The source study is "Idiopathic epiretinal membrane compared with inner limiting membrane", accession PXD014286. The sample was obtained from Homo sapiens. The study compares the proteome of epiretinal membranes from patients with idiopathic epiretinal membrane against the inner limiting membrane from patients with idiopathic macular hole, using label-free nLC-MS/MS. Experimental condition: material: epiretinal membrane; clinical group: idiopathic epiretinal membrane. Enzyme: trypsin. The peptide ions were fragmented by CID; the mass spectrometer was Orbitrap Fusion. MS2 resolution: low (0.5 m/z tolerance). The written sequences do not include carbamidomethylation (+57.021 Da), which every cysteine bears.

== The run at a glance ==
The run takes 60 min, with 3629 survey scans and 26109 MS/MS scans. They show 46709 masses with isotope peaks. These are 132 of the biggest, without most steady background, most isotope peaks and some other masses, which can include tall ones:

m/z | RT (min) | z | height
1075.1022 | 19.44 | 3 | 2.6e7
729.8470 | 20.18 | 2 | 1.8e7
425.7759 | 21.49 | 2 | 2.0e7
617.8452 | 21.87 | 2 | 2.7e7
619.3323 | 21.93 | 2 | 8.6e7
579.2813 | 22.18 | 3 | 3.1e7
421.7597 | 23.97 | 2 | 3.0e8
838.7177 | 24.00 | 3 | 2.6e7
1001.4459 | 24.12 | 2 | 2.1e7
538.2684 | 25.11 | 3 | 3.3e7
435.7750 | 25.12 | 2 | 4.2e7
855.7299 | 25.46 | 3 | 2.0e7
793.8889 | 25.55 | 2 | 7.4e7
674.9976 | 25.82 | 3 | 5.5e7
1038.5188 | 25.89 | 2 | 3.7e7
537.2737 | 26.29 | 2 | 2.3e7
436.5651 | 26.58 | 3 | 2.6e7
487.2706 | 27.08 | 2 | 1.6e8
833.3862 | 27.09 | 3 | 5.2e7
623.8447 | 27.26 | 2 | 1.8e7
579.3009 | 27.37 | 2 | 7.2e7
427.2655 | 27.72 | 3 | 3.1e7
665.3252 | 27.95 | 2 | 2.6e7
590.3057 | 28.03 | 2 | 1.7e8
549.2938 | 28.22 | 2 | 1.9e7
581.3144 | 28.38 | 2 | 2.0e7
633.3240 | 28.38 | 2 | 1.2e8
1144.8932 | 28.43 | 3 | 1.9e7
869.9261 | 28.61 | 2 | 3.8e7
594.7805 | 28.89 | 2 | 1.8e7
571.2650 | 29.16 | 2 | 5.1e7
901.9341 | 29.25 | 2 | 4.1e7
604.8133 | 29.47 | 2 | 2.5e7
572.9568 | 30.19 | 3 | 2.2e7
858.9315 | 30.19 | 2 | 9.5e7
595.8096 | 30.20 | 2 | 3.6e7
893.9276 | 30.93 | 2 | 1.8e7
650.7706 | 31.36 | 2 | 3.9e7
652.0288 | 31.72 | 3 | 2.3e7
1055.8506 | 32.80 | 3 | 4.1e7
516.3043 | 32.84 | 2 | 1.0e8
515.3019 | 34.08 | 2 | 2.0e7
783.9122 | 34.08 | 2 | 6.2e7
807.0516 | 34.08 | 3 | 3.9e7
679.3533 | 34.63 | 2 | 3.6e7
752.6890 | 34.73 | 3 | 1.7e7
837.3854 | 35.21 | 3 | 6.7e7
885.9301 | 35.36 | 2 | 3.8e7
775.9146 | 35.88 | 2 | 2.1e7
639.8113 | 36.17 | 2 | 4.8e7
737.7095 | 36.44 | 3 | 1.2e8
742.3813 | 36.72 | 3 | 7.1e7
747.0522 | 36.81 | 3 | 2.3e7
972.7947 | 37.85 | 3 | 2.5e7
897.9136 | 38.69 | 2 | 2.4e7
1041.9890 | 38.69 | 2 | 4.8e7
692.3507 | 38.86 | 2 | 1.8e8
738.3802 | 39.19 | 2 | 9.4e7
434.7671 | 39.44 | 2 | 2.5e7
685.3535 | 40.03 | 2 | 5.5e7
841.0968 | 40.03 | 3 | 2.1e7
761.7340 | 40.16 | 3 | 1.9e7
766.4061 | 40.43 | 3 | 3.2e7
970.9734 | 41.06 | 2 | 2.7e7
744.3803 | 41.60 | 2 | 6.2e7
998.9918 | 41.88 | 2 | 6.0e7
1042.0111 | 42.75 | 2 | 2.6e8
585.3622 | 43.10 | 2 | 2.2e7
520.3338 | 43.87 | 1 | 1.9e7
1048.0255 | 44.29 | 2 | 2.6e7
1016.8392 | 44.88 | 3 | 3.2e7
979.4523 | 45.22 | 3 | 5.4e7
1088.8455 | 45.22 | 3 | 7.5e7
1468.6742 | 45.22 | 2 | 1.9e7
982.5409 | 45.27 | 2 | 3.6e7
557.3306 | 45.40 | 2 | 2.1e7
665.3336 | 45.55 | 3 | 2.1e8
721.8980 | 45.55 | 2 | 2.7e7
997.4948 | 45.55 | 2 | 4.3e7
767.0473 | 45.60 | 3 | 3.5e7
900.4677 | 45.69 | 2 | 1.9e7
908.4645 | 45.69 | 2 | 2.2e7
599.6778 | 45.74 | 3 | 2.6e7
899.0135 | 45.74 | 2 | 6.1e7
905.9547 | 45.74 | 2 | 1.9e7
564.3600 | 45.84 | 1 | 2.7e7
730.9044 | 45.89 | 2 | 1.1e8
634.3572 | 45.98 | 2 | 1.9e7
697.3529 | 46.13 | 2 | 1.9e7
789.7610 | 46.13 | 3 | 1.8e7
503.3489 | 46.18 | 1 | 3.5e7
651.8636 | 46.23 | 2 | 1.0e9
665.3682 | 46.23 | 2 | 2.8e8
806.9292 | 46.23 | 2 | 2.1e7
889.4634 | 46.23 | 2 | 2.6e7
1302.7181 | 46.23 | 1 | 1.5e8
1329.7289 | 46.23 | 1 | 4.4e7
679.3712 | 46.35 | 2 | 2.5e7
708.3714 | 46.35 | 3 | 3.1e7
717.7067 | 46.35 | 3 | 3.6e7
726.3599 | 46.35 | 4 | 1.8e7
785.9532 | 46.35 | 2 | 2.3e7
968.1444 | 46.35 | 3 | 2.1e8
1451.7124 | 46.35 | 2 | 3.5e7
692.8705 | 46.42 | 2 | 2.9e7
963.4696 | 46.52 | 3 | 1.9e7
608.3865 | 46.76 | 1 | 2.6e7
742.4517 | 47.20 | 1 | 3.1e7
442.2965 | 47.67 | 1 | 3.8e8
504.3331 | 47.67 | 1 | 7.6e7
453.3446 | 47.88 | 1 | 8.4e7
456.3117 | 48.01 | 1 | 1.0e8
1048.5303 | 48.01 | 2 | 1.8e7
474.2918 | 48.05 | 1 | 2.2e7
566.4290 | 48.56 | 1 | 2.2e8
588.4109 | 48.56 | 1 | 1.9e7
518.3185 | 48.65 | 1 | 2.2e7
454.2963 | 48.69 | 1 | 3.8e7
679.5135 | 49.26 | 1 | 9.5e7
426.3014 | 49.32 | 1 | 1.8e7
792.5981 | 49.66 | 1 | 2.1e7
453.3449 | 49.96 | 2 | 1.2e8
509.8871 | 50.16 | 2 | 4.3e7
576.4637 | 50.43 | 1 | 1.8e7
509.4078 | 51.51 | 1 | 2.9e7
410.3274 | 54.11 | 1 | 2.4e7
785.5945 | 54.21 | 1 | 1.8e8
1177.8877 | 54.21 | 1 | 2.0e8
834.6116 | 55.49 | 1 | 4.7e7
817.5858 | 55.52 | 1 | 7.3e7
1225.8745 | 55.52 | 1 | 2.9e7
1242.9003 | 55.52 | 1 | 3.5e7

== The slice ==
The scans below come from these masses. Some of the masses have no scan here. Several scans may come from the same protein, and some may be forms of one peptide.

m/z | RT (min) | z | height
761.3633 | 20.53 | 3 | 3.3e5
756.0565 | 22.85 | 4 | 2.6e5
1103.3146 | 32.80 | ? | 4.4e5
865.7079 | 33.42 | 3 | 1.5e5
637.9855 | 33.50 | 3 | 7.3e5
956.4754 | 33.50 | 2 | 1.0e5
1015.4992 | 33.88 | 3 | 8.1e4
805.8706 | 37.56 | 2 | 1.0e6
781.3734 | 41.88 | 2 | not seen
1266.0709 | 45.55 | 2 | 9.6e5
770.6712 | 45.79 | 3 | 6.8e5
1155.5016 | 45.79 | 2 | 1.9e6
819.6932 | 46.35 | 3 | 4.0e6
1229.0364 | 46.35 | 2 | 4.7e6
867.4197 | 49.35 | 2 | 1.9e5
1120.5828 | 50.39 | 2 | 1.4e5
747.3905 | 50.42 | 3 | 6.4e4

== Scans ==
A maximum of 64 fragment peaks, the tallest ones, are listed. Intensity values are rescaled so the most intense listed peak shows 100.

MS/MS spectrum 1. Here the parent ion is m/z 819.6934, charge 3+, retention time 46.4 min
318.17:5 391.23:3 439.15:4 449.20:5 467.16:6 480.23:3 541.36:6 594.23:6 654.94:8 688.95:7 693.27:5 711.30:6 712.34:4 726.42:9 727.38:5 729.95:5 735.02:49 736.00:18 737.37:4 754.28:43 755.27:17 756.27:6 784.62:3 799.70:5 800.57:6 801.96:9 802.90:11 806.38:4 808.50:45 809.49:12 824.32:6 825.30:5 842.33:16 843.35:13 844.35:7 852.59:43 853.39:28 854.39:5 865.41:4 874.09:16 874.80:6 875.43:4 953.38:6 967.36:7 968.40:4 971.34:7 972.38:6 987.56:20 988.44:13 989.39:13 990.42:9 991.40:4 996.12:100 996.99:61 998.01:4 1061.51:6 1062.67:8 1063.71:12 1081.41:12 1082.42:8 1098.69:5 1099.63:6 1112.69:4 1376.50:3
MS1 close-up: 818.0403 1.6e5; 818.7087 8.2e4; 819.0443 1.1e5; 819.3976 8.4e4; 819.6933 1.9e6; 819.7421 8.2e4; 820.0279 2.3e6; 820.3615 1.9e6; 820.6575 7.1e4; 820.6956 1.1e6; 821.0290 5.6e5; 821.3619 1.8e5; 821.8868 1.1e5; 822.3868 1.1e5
Best candidate: FSTMPFMFCNINNVCNFASR, probability 0.99
Source protein: Collagen alpha-5(IV) chain (COL4A5, P29400)
Fragment assignments:
480.23 → y(4)
594.23 → y(5)
754.28 → y(6)
853.39 → y(7)
967.36 → y(8)
1081.41 → y(9)
541.36 → y(9)^2
654.94 → y(11)^2
735.02 → y(12)^2
808.50 → y(13)^2
874.09 → y(14)^2
996.12 → y(16)^2
1061.51 → y(17)^2
467.16 → b(4)
711.30 → b(6)
842.33 → b(7)
1376.50 → b(11)
688.95 → b(11)^2
802.90 → b(13)^2
852.59 → b(14)^2
318.17 → b(3)-H2O
449.20 → b(4)-H2O
693.27 → b(6)-H2O
824.32 → b(7)-H2O
971.34 → b(8)-H2O
439.15 → a(4)
755.27 → y(6) iso1
854.39 → y(7) iso1
968.40 → y(8) iso1
972.38 → b(8)-H2O iso1
1082.42 → y(9) iso1

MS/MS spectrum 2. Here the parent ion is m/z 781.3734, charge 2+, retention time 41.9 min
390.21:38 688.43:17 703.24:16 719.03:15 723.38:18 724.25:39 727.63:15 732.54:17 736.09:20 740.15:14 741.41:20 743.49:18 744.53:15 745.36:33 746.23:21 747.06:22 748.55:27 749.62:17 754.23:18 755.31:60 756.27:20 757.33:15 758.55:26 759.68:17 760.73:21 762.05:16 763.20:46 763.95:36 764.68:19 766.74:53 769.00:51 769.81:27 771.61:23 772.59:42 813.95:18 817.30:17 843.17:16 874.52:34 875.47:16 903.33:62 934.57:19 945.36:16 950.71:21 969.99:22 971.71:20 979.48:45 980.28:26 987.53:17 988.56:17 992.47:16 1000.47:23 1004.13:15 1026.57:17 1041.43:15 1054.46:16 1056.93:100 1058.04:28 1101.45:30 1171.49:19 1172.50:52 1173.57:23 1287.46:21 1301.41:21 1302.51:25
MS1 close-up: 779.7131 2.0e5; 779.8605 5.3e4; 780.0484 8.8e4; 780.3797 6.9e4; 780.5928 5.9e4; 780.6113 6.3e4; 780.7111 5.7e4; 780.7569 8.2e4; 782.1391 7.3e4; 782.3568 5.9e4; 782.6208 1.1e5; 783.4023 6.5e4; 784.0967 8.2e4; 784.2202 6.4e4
Best candidate: MEAENLEQ[Deamidated]LIDQK, probability 0.55; or MEAENLEQLIDQ[Deamidated]K, probability 0.15; or other, probability 0.30
These differ only in where the modification sits.
Source protein: Laminin subunit gamma-1 (LAMC1, P11047), if the peptide is right
Fragment assignments (first sequence):
390.21 → y(3)
745.36 → y(6)
874.52 → y(7)
987.53 → y(8)
1101.45 → y(9)
688.43 → b(6)
817.30 → b(7)
1172.50 → b(10)
1287.46 → b(11)
1041.43 → b(9)-H2O
772.59 → p-H2O^2
875.47 → y(7) iso1
1173.57 → b(10) iso1

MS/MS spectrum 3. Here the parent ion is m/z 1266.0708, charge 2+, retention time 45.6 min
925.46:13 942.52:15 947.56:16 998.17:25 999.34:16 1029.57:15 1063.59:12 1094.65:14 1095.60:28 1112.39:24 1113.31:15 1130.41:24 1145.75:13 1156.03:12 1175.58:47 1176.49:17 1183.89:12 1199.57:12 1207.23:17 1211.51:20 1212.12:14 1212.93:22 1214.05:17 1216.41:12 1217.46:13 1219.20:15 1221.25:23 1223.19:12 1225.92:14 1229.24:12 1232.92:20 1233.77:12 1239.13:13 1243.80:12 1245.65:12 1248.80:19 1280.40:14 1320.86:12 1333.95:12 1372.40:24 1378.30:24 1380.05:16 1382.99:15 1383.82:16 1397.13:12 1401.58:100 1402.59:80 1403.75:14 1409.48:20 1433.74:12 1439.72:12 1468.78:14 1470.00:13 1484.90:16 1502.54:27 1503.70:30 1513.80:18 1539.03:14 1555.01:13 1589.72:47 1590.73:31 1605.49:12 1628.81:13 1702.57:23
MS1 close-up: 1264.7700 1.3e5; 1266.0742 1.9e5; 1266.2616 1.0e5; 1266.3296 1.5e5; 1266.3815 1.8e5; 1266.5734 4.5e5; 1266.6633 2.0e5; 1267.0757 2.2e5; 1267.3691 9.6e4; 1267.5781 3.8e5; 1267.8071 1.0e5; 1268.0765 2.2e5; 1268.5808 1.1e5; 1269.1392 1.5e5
Best candidate: NDYSYWLSTPEPMPMSM[Oxidation]QPLK, probability 0.45; or NDYSYWLSTPEPMPM[Oxidation]SMQPLK, probability 0.40; or NDYSYWLSTPEPM[Oxidation]PMSMQPLK, probability 0.05
These differ only in where the modification sits.
Source protein: Collagen alpha-5(IV) chain (COL4A5, P29400)
Fragment assignments (first sequence):
947.56 → y(8)
1175.58 → y(10)
1401.58 → y(12)
1502.54 → y(13)
1589.72 → y(14)
1702.57 → y(15)
942.52 → b(7)
1029.57 → b(8)
1130.41 → b(9)
925.46 → b(7)-NH3
1112.39 → b(9)-H2O
1176.49 → y(10) iso1
1402.59 → y(12) iso1
1503.70 → y(13) iso1
1590.73 → y(14) iso1

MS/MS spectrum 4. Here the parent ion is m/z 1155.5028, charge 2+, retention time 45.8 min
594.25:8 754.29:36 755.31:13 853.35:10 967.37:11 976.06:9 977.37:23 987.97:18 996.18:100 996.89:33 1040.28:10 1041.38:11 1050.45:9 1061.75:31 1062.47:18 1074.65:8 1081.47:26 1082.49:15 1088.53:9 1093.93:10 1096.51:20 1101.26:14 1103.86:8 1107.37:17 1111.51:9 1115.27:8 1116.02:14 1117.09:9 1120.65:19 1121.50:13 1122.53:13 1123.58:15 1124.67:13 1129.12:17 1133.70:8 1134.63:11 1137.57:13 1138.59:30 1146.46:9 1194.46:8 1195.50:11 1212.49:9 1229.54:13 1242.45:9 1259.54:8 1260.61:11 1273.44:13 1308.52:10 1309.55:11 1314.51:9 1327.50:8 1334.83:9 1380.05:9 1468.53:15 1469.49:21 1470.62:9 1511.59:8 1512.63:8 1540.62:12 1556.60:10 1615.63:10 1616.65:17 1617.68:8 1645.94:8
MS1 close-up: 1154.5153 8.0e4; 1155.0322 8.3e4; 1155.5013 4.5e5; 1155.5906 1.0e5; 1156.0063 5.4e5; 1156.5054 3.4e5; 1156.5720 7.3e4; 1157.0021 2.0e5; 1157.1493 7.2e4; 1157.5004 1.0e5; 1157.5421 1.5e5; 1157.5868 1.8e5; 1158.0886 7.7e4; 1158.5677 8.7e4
Relative to scan 1, the neutral mass is about 147.07 Da lighter. Recurring here: that scan's y(5), y(6), y(7), y(8), y(9), y(16)^2 and y(17)^2. Shifted by that mass: that scan's b(11) to 1229.54 (b(10) here).
Best candidate: STMPFMFCNINNVCNFASR, probability 0.99
Source protein: Collagen alpha-5(IV) chain (COL4A5, P29400)
Fragment assignments:
594.25 → y(5)
754.29 → y(6)
853.35 → y(7)
967.37 → y(8)
1081.47 → y(9)
1194.46 → y(10)
1308.52 → y(11)
1468.53 → y(12)
1615.63 → y(13)
996.18 → y(16)^2
1061.75 → y(17)^2
1229.54 → b(10)
1556.60 → b(13)
1212.49 → b(10)-NH3
1146.46 → p-H2O^2
755.31 → y(6) iso1
1082.49 → y(9) iso1

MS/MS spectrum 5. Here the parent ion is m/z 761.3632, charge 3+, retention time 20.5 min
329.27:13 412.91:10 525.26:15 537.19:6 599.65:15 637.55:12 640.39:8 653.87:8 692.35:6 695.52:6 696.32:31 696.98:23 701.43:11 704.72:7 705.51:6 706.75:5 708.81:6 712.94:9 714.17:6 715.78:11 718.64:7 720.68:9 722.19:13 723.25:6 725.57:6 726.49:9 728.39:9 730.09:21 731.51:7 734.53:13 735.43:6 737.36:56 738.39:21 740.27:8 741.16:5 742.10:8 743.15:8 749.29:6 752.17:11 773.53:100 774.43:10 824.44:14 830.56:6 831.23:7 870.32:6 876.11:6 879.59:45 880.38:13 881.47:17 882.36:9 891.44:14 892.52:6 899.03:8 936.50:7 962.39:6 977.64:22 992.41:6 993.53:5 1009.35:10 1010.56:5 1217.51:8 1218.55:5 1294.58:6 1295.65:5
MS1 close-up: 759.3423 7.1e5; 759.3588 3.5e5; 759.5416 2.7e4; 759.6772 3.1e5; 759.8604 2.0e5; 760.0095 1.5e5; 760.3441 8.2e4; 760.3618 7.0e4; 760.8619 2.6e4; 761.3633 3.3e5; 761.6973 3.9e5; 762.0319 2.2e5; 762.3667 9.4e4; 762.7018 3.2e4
Best candidate: APKDIPDPGPP[Oxidation]GDQGP[Oxidation]P[Oxidation]GPDGPR, probability 0.15; or APKDIPDPGPP[Oxidation]GDQGPP[Oxidation]GP[Oxidation]DGPR, probability 0.15; or other, probability 0.70
These differ only in where the modification sits.
Source protein: Collagen alpha-4(IV) chain (COL4A4, P53420), if the peptide is right
Fragment assignments (first sequence):
329.27 → y(3)
824.44 → y(8)
412.91 → y(8)^2
881.47 → y(9)
1009.35 → y(10)
1294.58 → y(13)
696.32 → y(14)^2
773.53 → y(16)^2
879.59 → y(18)^2
525.26 → b(5)
737.36 → b(7)
891.44 → b(9)
637.55 → b(13)^2
701.43 → b(14)^2
730.09 → b(15)^2
977.64 → b(20)^2
992.41 → y(10)-NH3
715.78 → y(15)-H2O^2
692.35 → b(14)-H2O^2
738.39 → b(7) iso1
882.36 → y(9) iso1
892.52 → b(9) iso1
1295.65 → y(13) iso1

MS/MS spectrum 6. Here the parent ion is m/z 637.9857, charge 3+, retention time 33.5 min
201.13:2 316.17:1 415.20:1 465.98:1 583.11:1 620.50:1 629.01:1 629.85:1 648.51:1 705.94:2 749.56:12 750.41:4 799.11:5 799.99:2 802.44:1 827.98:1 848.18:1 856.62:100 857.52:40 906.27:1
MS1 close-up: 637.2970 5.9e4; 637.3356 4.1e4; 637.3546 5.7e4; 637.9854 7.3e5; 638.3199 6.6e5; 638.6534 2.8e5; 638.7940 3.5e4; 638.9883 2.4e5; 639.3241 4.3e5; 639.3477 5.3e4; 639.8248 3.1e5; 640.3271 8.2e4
Best candidate: TVDVSDMFSKPQSETLK, probability 0.99
Source protein: Collagen alpha-5(IV) chain (COL4A5, P29400)
Fragment assignments:
705.94 → y(12)^2
749.56 → y(13)^2
799.11 → y(14)^2
856.62 → y(15)^2
201.13 → b(2)

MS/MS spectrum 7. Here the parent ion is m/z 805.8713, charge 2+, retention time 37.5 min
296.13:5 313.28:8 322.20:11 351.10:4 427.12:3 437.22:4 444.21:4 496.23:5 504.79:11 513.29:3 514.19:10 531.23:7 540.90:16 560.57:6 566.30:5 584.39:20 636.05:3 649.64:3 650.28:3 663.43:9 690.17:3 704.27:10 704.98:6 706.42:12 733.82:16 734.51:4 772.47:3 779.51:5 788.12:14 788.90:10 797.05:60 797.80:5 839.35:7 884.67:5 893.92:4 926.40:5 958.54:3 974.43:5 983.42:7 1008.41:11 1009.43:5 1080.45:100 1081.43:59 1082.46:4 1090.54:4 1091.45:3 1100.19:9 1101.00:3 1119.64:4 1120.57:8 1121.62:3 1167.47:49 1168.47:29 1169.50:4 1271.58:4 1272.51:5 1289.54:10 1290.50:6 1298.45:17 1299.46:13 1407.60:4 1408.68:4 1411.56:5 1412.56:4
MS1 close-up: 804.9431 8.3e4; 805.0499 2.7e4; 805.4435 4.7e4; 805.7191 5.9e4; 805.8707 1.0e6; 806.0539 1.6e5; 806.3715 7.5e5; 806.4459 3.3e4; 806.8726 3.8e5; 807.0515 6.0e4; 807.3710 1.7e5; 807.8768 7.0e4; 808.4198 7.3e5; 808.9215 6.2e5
Best candidate: QALMSPGSCLEDFR, probability 0.99
Source protein: Collagen alpha-4(IV) chain (COL4A4, P53420)
Fragment assignments:
322.20 → y(2)
437.22 → y(3)
566.30 → y(4)
839.35 → y(6)
926.40 → y(7)
983.42 → y(8)
1080.45 → y(9)
540.90 → y(9)^2
1167.47 → y(10)
584.39 → y(10)^2
1298.45 → y(11)
1411.56 → y(12)
706.42 → y(12)^2
313.28 → b(3)
444.21 → b(4)
531.23 → b(5)
772.47 → b(8)
1289.54 → b(12)
296.13 → b(3)-NH3
427.12 → b(4)-NH3
513.29 → b(5)-H2O
514.19 → b(5)-NH3
1271.58 → b(12)-H2O
1272.51 → b(12)-NH3
797.05 → p-H2O^2
1081.43 → y(9) iso1
1168.47 → y(10) iso1
1290.50 → b(12) iso1
1299.46 → y(11) iso1
1412.56 → y(12) iso1

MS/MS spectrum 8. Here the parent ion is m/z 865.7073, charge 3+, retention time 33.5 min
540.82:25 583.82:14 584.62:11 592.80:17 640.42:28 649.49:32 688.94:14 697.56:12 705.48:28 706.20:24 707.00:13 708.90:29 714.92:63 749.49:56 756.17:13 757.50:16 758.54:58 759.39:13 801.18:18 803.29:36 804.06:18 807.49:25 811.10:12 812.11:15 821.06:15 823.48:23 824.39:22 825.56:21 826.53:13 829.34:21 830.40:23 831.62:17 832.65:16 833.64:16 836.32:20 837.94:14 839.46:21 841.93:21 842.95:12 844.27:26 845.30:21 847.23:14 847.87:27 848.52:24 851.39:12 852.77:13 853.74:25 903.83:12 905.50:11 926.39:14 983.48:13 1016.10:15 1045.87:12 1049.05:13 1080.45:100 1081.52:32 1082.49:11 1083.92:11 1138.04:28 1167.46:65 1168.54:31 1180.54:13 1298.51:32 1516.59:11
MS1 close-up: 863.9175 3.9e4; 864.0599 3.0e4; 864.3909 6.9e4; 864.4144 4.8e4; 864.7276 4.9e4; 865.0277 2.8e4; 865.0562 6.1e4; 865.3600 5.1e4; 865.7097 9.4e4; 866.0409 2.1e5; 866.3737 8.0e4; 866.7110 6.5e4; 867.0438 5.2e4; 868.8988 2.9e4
Compared with scan 7, this peptide measures about 984.37 Da heavier. The peaks in common include that scan's y(6), y(7), y(8), y(9), y(9)^2, y(10) and y(11).
Best candidate: M[Oxidation]HTGAGDQGGGQALMSPGSCLEDFR, probability 0.80; or MHTGAGDQGGGQALM[Oxidation]SPGSCLEDFR, probability 0.10
These differ only in where the modification sits.
Source protein: Collagen alpha-4(IV) chain (COL4A4, P53420)
Fragment assignments (first sequence):
839.46 → y(6)
926.39 → y(7)
983.48 → y(8)
1080.45 → y(9)
540.82 → y(9)^2
1167.46 → y(10)
1298.51 → y(11)
592.80 → b(13)^2
649.49 → b(14)^2
714.92 → b(15)^2
758.54 → b(16)^2
640.42 → b(14)-H2O^2
749.49 → b(16)-H2O^2
1081.52 → y(9) iso1
1168.54 → y(10) iso1

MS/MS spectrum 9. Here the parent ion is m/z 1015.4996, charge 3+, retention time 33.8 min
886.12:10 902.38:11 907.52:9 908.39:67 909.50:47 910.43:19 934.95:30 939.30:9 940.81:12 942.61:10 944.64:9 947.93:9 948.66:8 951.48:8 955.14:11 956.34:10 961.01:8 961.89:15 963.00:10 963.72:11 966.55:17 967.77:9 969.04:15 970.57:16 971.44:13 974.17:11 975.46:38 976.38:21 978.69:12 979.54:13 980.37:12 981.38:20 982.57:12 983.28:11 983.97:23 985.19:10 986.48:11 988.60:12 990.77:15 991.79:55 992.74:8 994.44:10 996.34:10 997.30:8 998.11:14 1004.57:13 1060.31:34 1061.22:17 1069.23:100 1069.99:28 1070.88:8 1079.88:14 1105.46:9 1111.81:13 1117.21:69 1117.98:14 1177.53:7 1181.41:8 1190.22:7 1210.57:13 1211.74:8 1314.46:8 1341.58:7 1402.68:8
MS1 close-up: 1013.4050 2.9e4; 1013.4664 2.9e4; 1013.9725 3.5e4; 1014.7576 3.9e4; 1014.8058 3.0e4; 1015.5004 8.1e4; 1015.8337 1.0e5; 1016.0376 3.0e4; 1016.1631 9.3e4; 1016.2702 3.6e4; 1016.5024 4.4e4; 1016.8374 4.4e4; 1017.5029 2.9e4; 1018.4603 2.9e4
Best candidate: IEPSSSHVAEGQTLDLNCVVPGQAHAQVT, probability 0.30; or other, probability 0.70
Source protein: Basement membrane-specific heparan sulfate proteoglycan core protein (HSPG2, P98160), if the peptide is right
Fragment assignments:
1004.57 → y(19)^2
1314.46 → b(25)^2
908.39 → y(9) or b(9)
1069.23 → y(20)^2 or b(20)^2

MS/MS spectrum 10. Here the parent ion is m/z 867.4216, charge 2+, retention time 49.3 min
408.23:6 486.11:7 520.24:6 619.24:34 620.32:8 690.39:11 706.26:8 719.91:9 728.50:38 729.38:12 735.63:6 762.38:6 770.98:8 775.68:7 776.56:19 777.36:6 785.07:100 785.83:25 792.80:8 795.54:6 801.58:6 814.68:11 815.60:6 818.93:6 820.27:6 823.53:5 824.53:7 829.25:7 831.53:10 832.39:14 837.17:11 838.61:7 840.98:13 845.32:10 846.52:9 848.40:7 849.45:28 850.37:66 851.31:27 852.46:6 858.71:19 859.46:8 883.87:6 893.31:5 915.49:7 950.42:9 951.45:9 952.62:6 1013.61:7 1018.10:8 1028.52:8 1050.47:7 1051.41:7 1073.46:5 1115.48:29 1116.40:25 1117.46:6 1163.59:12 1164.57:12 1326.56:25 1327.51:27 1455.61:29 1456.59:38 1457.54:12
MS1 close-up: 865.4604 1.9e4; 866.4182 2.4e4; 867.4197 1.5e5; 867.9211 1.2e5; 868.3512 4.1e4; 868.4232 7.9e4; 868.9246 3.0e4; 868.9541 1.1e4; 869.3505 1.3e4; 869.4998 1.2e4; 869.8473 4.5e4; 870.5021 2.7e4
Best candidate: DLYQVSNTELYEIF, probability 0.99
Source protein: Dihydropyrimidinase-related protein 3 (DPYSL3, Q14195)
Fragment assignments:
408.23 → y(3)
1028.52 → y(8)
1115.48 → y(9)
520.24 → b(4)
619.24 → b(5)
706.26 → b(6)
820.27 → b(7)
1050.47 → b(9)
1163.59 → b(10)
1326.56 → b(11)
1455.61 → b(12)
893.31 → a(8)
858.71 → p-H2O^2
620.32 → b(5) iso1
1116.40 → y(9) iso1

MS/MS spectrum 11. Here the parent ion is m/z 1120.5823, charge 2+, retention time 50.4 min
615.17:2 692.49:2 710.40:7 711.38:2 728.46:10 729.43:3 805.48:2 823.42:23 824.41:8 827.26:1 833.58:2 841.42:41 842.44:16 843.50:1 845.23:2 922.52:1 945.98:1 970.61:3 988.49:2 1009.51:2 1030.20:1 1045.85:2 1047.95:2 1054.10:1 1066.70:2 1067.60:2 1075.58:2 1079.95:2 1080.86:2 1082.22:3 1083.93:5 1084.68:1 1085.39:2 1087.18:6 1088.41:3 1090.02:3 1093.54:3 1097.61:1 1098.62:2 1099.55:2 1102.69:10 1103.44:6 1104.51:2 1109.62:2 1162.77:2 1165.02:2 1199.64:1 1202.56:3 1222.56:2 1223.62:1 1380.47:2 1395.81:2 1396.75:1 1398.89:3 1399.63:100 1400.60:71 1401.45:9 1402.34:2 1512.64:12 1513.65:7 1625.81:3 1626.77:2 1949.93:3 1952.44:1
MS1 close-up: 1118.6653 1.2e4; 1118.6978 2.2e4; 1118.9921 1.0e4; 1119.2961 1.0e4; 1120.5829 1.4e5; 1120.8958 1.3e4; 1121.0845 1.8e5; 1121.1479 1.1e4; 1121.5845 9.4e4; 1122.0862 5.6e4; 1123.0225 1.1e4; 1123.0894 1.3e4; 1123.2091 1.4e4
Best candidate: TDIATLLIPAITTADAGFYLC, probability 0.90
Source protein: Basement membrane-specific heparan sulfate proteoglycan core protein (HSPG2, P98160)
Fragment assignments:
1399.63 → y(13)
1512.64 → y(14)
1625.81 → y(15)
615.17 → b(6)
728.46 → b(7)
841.42 → b(8)
1009.51 → b(10)
710.40 → b(7)-H2O
823.42 → b(8)-H2O
711.38 → b(7)-H2O iso1
729.43 → b(7) iso1
824.41 → b(8)-H2O iso1
842.44 → b(8) iso1
1400.60 → y(13) iso1
1513.65 → y(14) iso1
1626.77 → y(15) iso1

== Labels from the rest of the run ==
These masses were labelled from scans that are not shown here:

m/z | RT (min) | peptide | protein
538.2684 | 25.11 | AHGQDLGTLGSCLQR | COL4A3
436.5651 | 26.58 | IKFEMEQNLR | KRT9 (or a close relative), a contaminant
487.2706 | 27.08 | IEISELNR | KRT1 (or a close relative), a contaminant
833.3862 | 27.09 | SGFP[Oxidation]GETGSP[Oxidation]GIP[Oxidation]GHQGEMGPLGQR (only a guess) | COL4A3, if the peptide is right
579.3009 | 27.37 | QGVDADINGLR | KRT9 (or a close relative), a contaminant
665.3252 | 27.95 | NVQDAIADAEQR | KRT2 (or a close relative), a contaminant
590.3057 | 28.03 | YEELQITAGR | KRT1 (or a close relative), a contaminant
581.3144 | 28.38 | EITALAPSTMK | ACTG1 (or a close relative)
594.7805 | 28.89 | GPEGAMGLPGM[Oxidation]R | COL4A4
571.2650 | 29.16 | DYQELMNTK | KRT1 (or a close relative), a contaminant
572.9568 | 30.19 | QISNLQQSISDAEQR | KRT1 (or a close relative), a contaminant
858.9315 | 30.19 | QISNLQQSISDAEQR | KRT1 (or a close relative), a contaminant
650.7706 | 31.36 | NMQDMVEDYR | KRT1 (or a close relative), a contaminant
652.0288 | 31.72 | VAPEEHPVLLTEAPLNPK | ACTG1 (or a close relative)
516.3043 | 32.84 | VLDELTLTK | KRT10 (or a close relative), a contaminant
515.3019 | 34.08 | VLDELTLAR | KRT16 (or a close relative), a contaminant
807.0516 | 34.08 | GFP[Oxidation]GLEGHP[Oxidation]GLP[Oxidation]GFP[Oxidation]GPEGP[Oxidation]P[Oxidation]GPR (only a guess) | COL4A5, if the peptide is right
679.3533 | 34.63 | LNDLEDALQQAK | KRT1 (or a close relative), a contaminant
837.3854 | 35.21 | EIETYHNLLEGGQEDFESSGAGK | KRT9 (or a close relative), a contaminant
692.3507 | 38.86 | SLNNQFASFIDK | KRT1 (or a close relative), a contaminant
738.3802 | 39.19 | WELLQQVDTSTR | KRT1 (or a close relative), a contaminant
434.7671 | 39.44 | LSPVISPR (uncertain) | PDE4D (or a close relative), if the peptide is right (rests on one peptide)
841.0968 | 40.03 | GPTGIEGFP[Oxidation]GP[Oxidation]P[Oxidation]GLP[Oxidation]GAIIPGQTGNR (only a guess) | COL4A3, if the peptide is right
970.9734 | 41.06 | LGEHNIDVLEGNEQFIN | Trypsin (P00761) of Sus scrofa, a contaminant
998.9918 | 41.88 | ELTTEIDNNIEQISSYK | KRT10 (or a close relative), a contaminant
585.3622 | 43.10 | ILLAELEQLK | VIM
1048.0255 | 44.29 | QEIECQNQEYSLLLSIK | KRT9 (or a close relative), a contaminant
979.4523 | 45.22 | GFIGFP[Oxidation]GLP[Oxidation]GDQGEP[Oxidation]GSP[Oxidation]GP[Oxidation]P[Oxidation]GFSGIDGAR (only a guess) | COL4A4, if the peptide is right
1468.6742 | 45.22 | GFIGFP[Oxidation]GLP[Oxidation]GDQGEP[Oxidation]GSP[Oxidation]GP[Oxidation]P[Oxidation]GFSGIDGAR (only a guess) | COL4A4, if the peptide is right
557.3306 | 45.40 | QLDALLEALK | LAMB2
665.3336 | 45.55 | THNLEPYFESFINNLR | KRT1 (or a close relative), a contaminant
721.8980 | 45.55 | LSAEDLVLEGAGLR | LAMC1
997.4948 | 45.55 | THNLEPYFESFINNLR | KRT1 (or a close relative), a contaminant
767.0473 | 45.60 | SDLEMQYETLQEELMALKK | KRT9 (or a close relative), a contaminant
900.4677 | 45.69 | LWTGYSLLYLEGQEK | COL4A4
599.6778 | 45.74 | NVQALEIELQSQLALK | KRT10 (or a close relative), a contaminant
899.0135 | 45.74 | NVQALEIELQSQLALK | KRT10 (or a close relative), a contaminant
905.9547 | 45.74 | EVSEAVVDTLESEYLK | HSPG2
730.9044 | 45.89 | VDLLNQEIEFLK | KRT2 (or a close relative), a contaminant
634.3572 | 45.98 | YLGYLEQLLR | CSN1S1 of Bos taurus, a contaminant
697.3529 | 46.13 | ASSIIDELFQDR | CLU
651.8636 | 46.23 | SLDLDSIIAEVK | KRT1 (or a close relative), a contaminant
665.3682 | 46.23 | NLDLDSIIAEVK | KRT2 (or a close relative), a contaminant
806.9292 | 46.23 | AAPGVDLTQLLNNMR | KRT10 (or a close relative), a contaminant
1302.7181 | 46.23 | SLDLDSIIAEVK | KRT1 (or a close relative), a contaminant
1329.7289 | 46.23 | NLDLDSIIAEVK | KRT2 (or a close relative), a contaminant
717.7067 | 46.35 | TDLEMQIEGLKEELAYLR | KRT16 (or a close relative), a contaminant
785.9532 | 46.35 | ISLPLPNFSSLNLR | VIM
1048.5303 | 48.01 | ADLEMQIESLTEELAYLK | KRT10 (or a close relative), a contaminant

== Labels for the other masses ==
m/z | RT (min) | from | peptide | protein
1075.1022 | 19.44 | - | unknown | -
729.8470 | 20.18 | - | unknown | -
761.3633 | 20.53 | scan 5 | APKDIPDPGPP[Oxidation]GDQGP[Oxidation]P[Oxidation]GPDGPR (only a guess) | COL4A4, if the peptide is right
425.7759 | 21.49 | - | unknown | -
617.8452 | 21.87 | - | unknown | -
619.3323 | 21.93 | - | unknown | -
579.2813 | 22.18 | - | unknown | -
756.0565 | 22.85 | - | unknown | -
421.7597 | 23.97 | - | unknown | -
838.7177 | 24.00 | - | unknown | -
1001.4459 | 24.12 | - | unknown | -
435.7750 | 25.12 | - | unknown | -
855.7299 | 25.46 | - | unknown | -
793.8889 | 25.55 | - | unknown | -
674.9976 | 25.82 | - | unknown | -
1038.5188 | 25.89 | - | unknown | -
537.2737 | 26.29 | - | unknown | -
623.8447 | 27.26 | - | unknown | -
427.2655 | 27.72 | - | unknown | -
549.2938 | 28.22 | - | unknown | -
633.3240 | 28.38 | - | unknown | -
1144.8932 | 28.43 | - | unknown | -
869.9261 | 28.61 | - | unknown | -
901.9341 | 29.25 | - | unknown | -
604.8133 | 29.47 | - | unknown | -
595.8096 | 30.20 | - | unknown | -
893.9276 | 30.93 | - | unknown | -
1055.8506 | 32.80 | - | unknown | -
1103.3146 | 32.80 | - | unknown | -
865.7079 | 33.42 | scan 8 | M[Oxidation]HTGAGDQGGGQALMSPGSCLEDFR (site uncertain) | COL4A4
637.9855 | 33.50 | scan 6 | TVDVSDMFSKPQSETLK | COL4A5
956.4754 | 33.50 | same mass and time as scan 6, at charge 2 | TVDVSDMFSKPQSETLK | COL4A5
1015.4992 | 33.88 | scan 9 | IEPSSSHVAEGQTLDLNCVVPGQAHAQVT (only a guess) | HSPG2, if the peptide is right
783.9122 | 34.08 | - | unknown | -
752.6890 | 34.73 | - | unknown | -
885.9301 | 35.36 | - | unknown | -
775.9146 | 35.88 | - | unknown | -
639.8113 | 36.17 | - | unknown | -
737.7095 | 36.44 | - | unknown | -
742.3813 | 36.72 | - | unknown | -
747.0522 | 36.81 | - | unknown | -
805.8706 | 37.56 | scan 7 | QALMSPGSCLEDFR | COL4A4
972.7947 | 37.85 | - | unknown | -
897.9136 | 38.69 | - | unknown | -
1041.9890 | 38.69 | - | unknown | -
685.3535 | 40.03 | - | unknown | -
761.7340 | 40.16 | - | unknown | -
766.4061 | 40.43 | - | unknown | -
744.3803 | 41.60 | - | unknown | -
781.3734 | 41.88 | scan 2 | MEAENLEQ[Deamidated]LIDQK (uncertain) | LAMC1, if the peptide is right
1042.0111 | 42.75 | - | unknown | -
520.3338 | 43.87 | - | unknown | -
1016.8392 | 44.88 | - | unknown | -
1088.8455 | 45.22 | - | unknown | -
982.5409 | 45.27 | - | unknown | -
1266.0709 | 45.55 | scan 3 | NDYSYWLSTPEPMPMSM[Oxidation]QPLK (site uncertain) | COL4A5
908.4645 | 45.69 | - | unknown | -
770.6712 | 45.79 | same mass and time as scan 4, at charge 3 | STMPFMFCNINNVCNFASR | COL4A5
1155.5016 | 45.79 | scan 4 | STMPFMFCNINNVCNFASR | COL4A5
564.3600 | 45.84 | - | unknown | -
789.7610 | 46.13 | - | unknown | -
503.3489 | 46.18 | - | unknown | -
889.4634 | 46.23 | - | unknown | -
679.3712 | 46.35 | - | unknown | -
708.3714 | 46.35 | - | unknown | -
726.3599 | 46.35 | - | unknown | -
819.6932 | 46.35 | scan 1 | FSTMPFMFCNINNVCNFASR | COL4A5
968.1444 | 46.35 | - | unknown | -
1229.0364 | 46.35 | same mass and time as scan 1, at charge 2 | FSTMPFMFCNINNVCNFASR | COL4A5
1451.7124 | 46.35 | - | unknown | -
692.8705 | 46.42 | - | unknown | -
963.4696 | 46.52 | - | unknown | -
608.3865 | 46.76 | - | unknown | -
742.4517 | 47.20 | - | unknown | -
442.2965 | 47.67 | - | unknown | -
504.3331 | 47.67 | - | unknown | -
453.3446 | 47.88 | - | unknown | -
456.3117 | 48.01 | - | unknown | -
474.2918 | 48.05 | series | likely an ethoxylated polymer, one of a series with steps of C2H4O | -
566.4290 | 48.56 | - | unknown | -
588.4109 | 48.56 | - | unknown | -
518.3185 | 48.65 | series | likely an ethoxylated polymer, one of a series with steps of C2H4O | -
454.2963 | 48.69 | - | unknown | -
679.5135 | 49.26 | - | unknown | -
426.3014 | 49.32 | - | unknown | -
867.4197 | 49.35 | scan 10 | DLYQVSNTELYEIF | DPYSL3
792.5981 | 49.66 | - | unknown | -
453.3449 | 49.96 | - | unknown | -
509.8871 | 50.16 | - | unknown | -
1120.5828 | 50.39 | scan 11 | TDIATLLIPAITTADAGFYLC | HSPG2
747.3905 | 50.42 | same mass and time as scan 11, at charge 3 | TDIATLLIPAITTADAGFYLC | HSPG2
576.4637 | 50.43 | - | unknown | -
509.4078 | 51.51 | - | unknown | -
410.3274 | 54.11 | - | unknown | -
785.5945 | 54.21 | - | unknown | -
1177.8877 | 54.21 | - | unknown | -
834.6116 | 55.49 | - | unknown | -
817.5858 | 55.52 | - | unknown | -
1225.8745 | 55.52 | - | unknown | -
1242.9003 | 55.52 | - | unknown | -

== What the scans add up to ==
- Scans 1, 3, 4 and 6: 4 peptides of Collagen alpha-5(IV) chain (COL4A5, P29400). These scans cover residues 1513-1553 and 1651-1667 of its 1685 residues.
- Scans 7 and 8: 2 peptides of Collagen alpha-4(IV) chain (COL4A4, P53420). These scans cover residues 1603-1627 of its 1690 residues. Scan 5 may belong here too.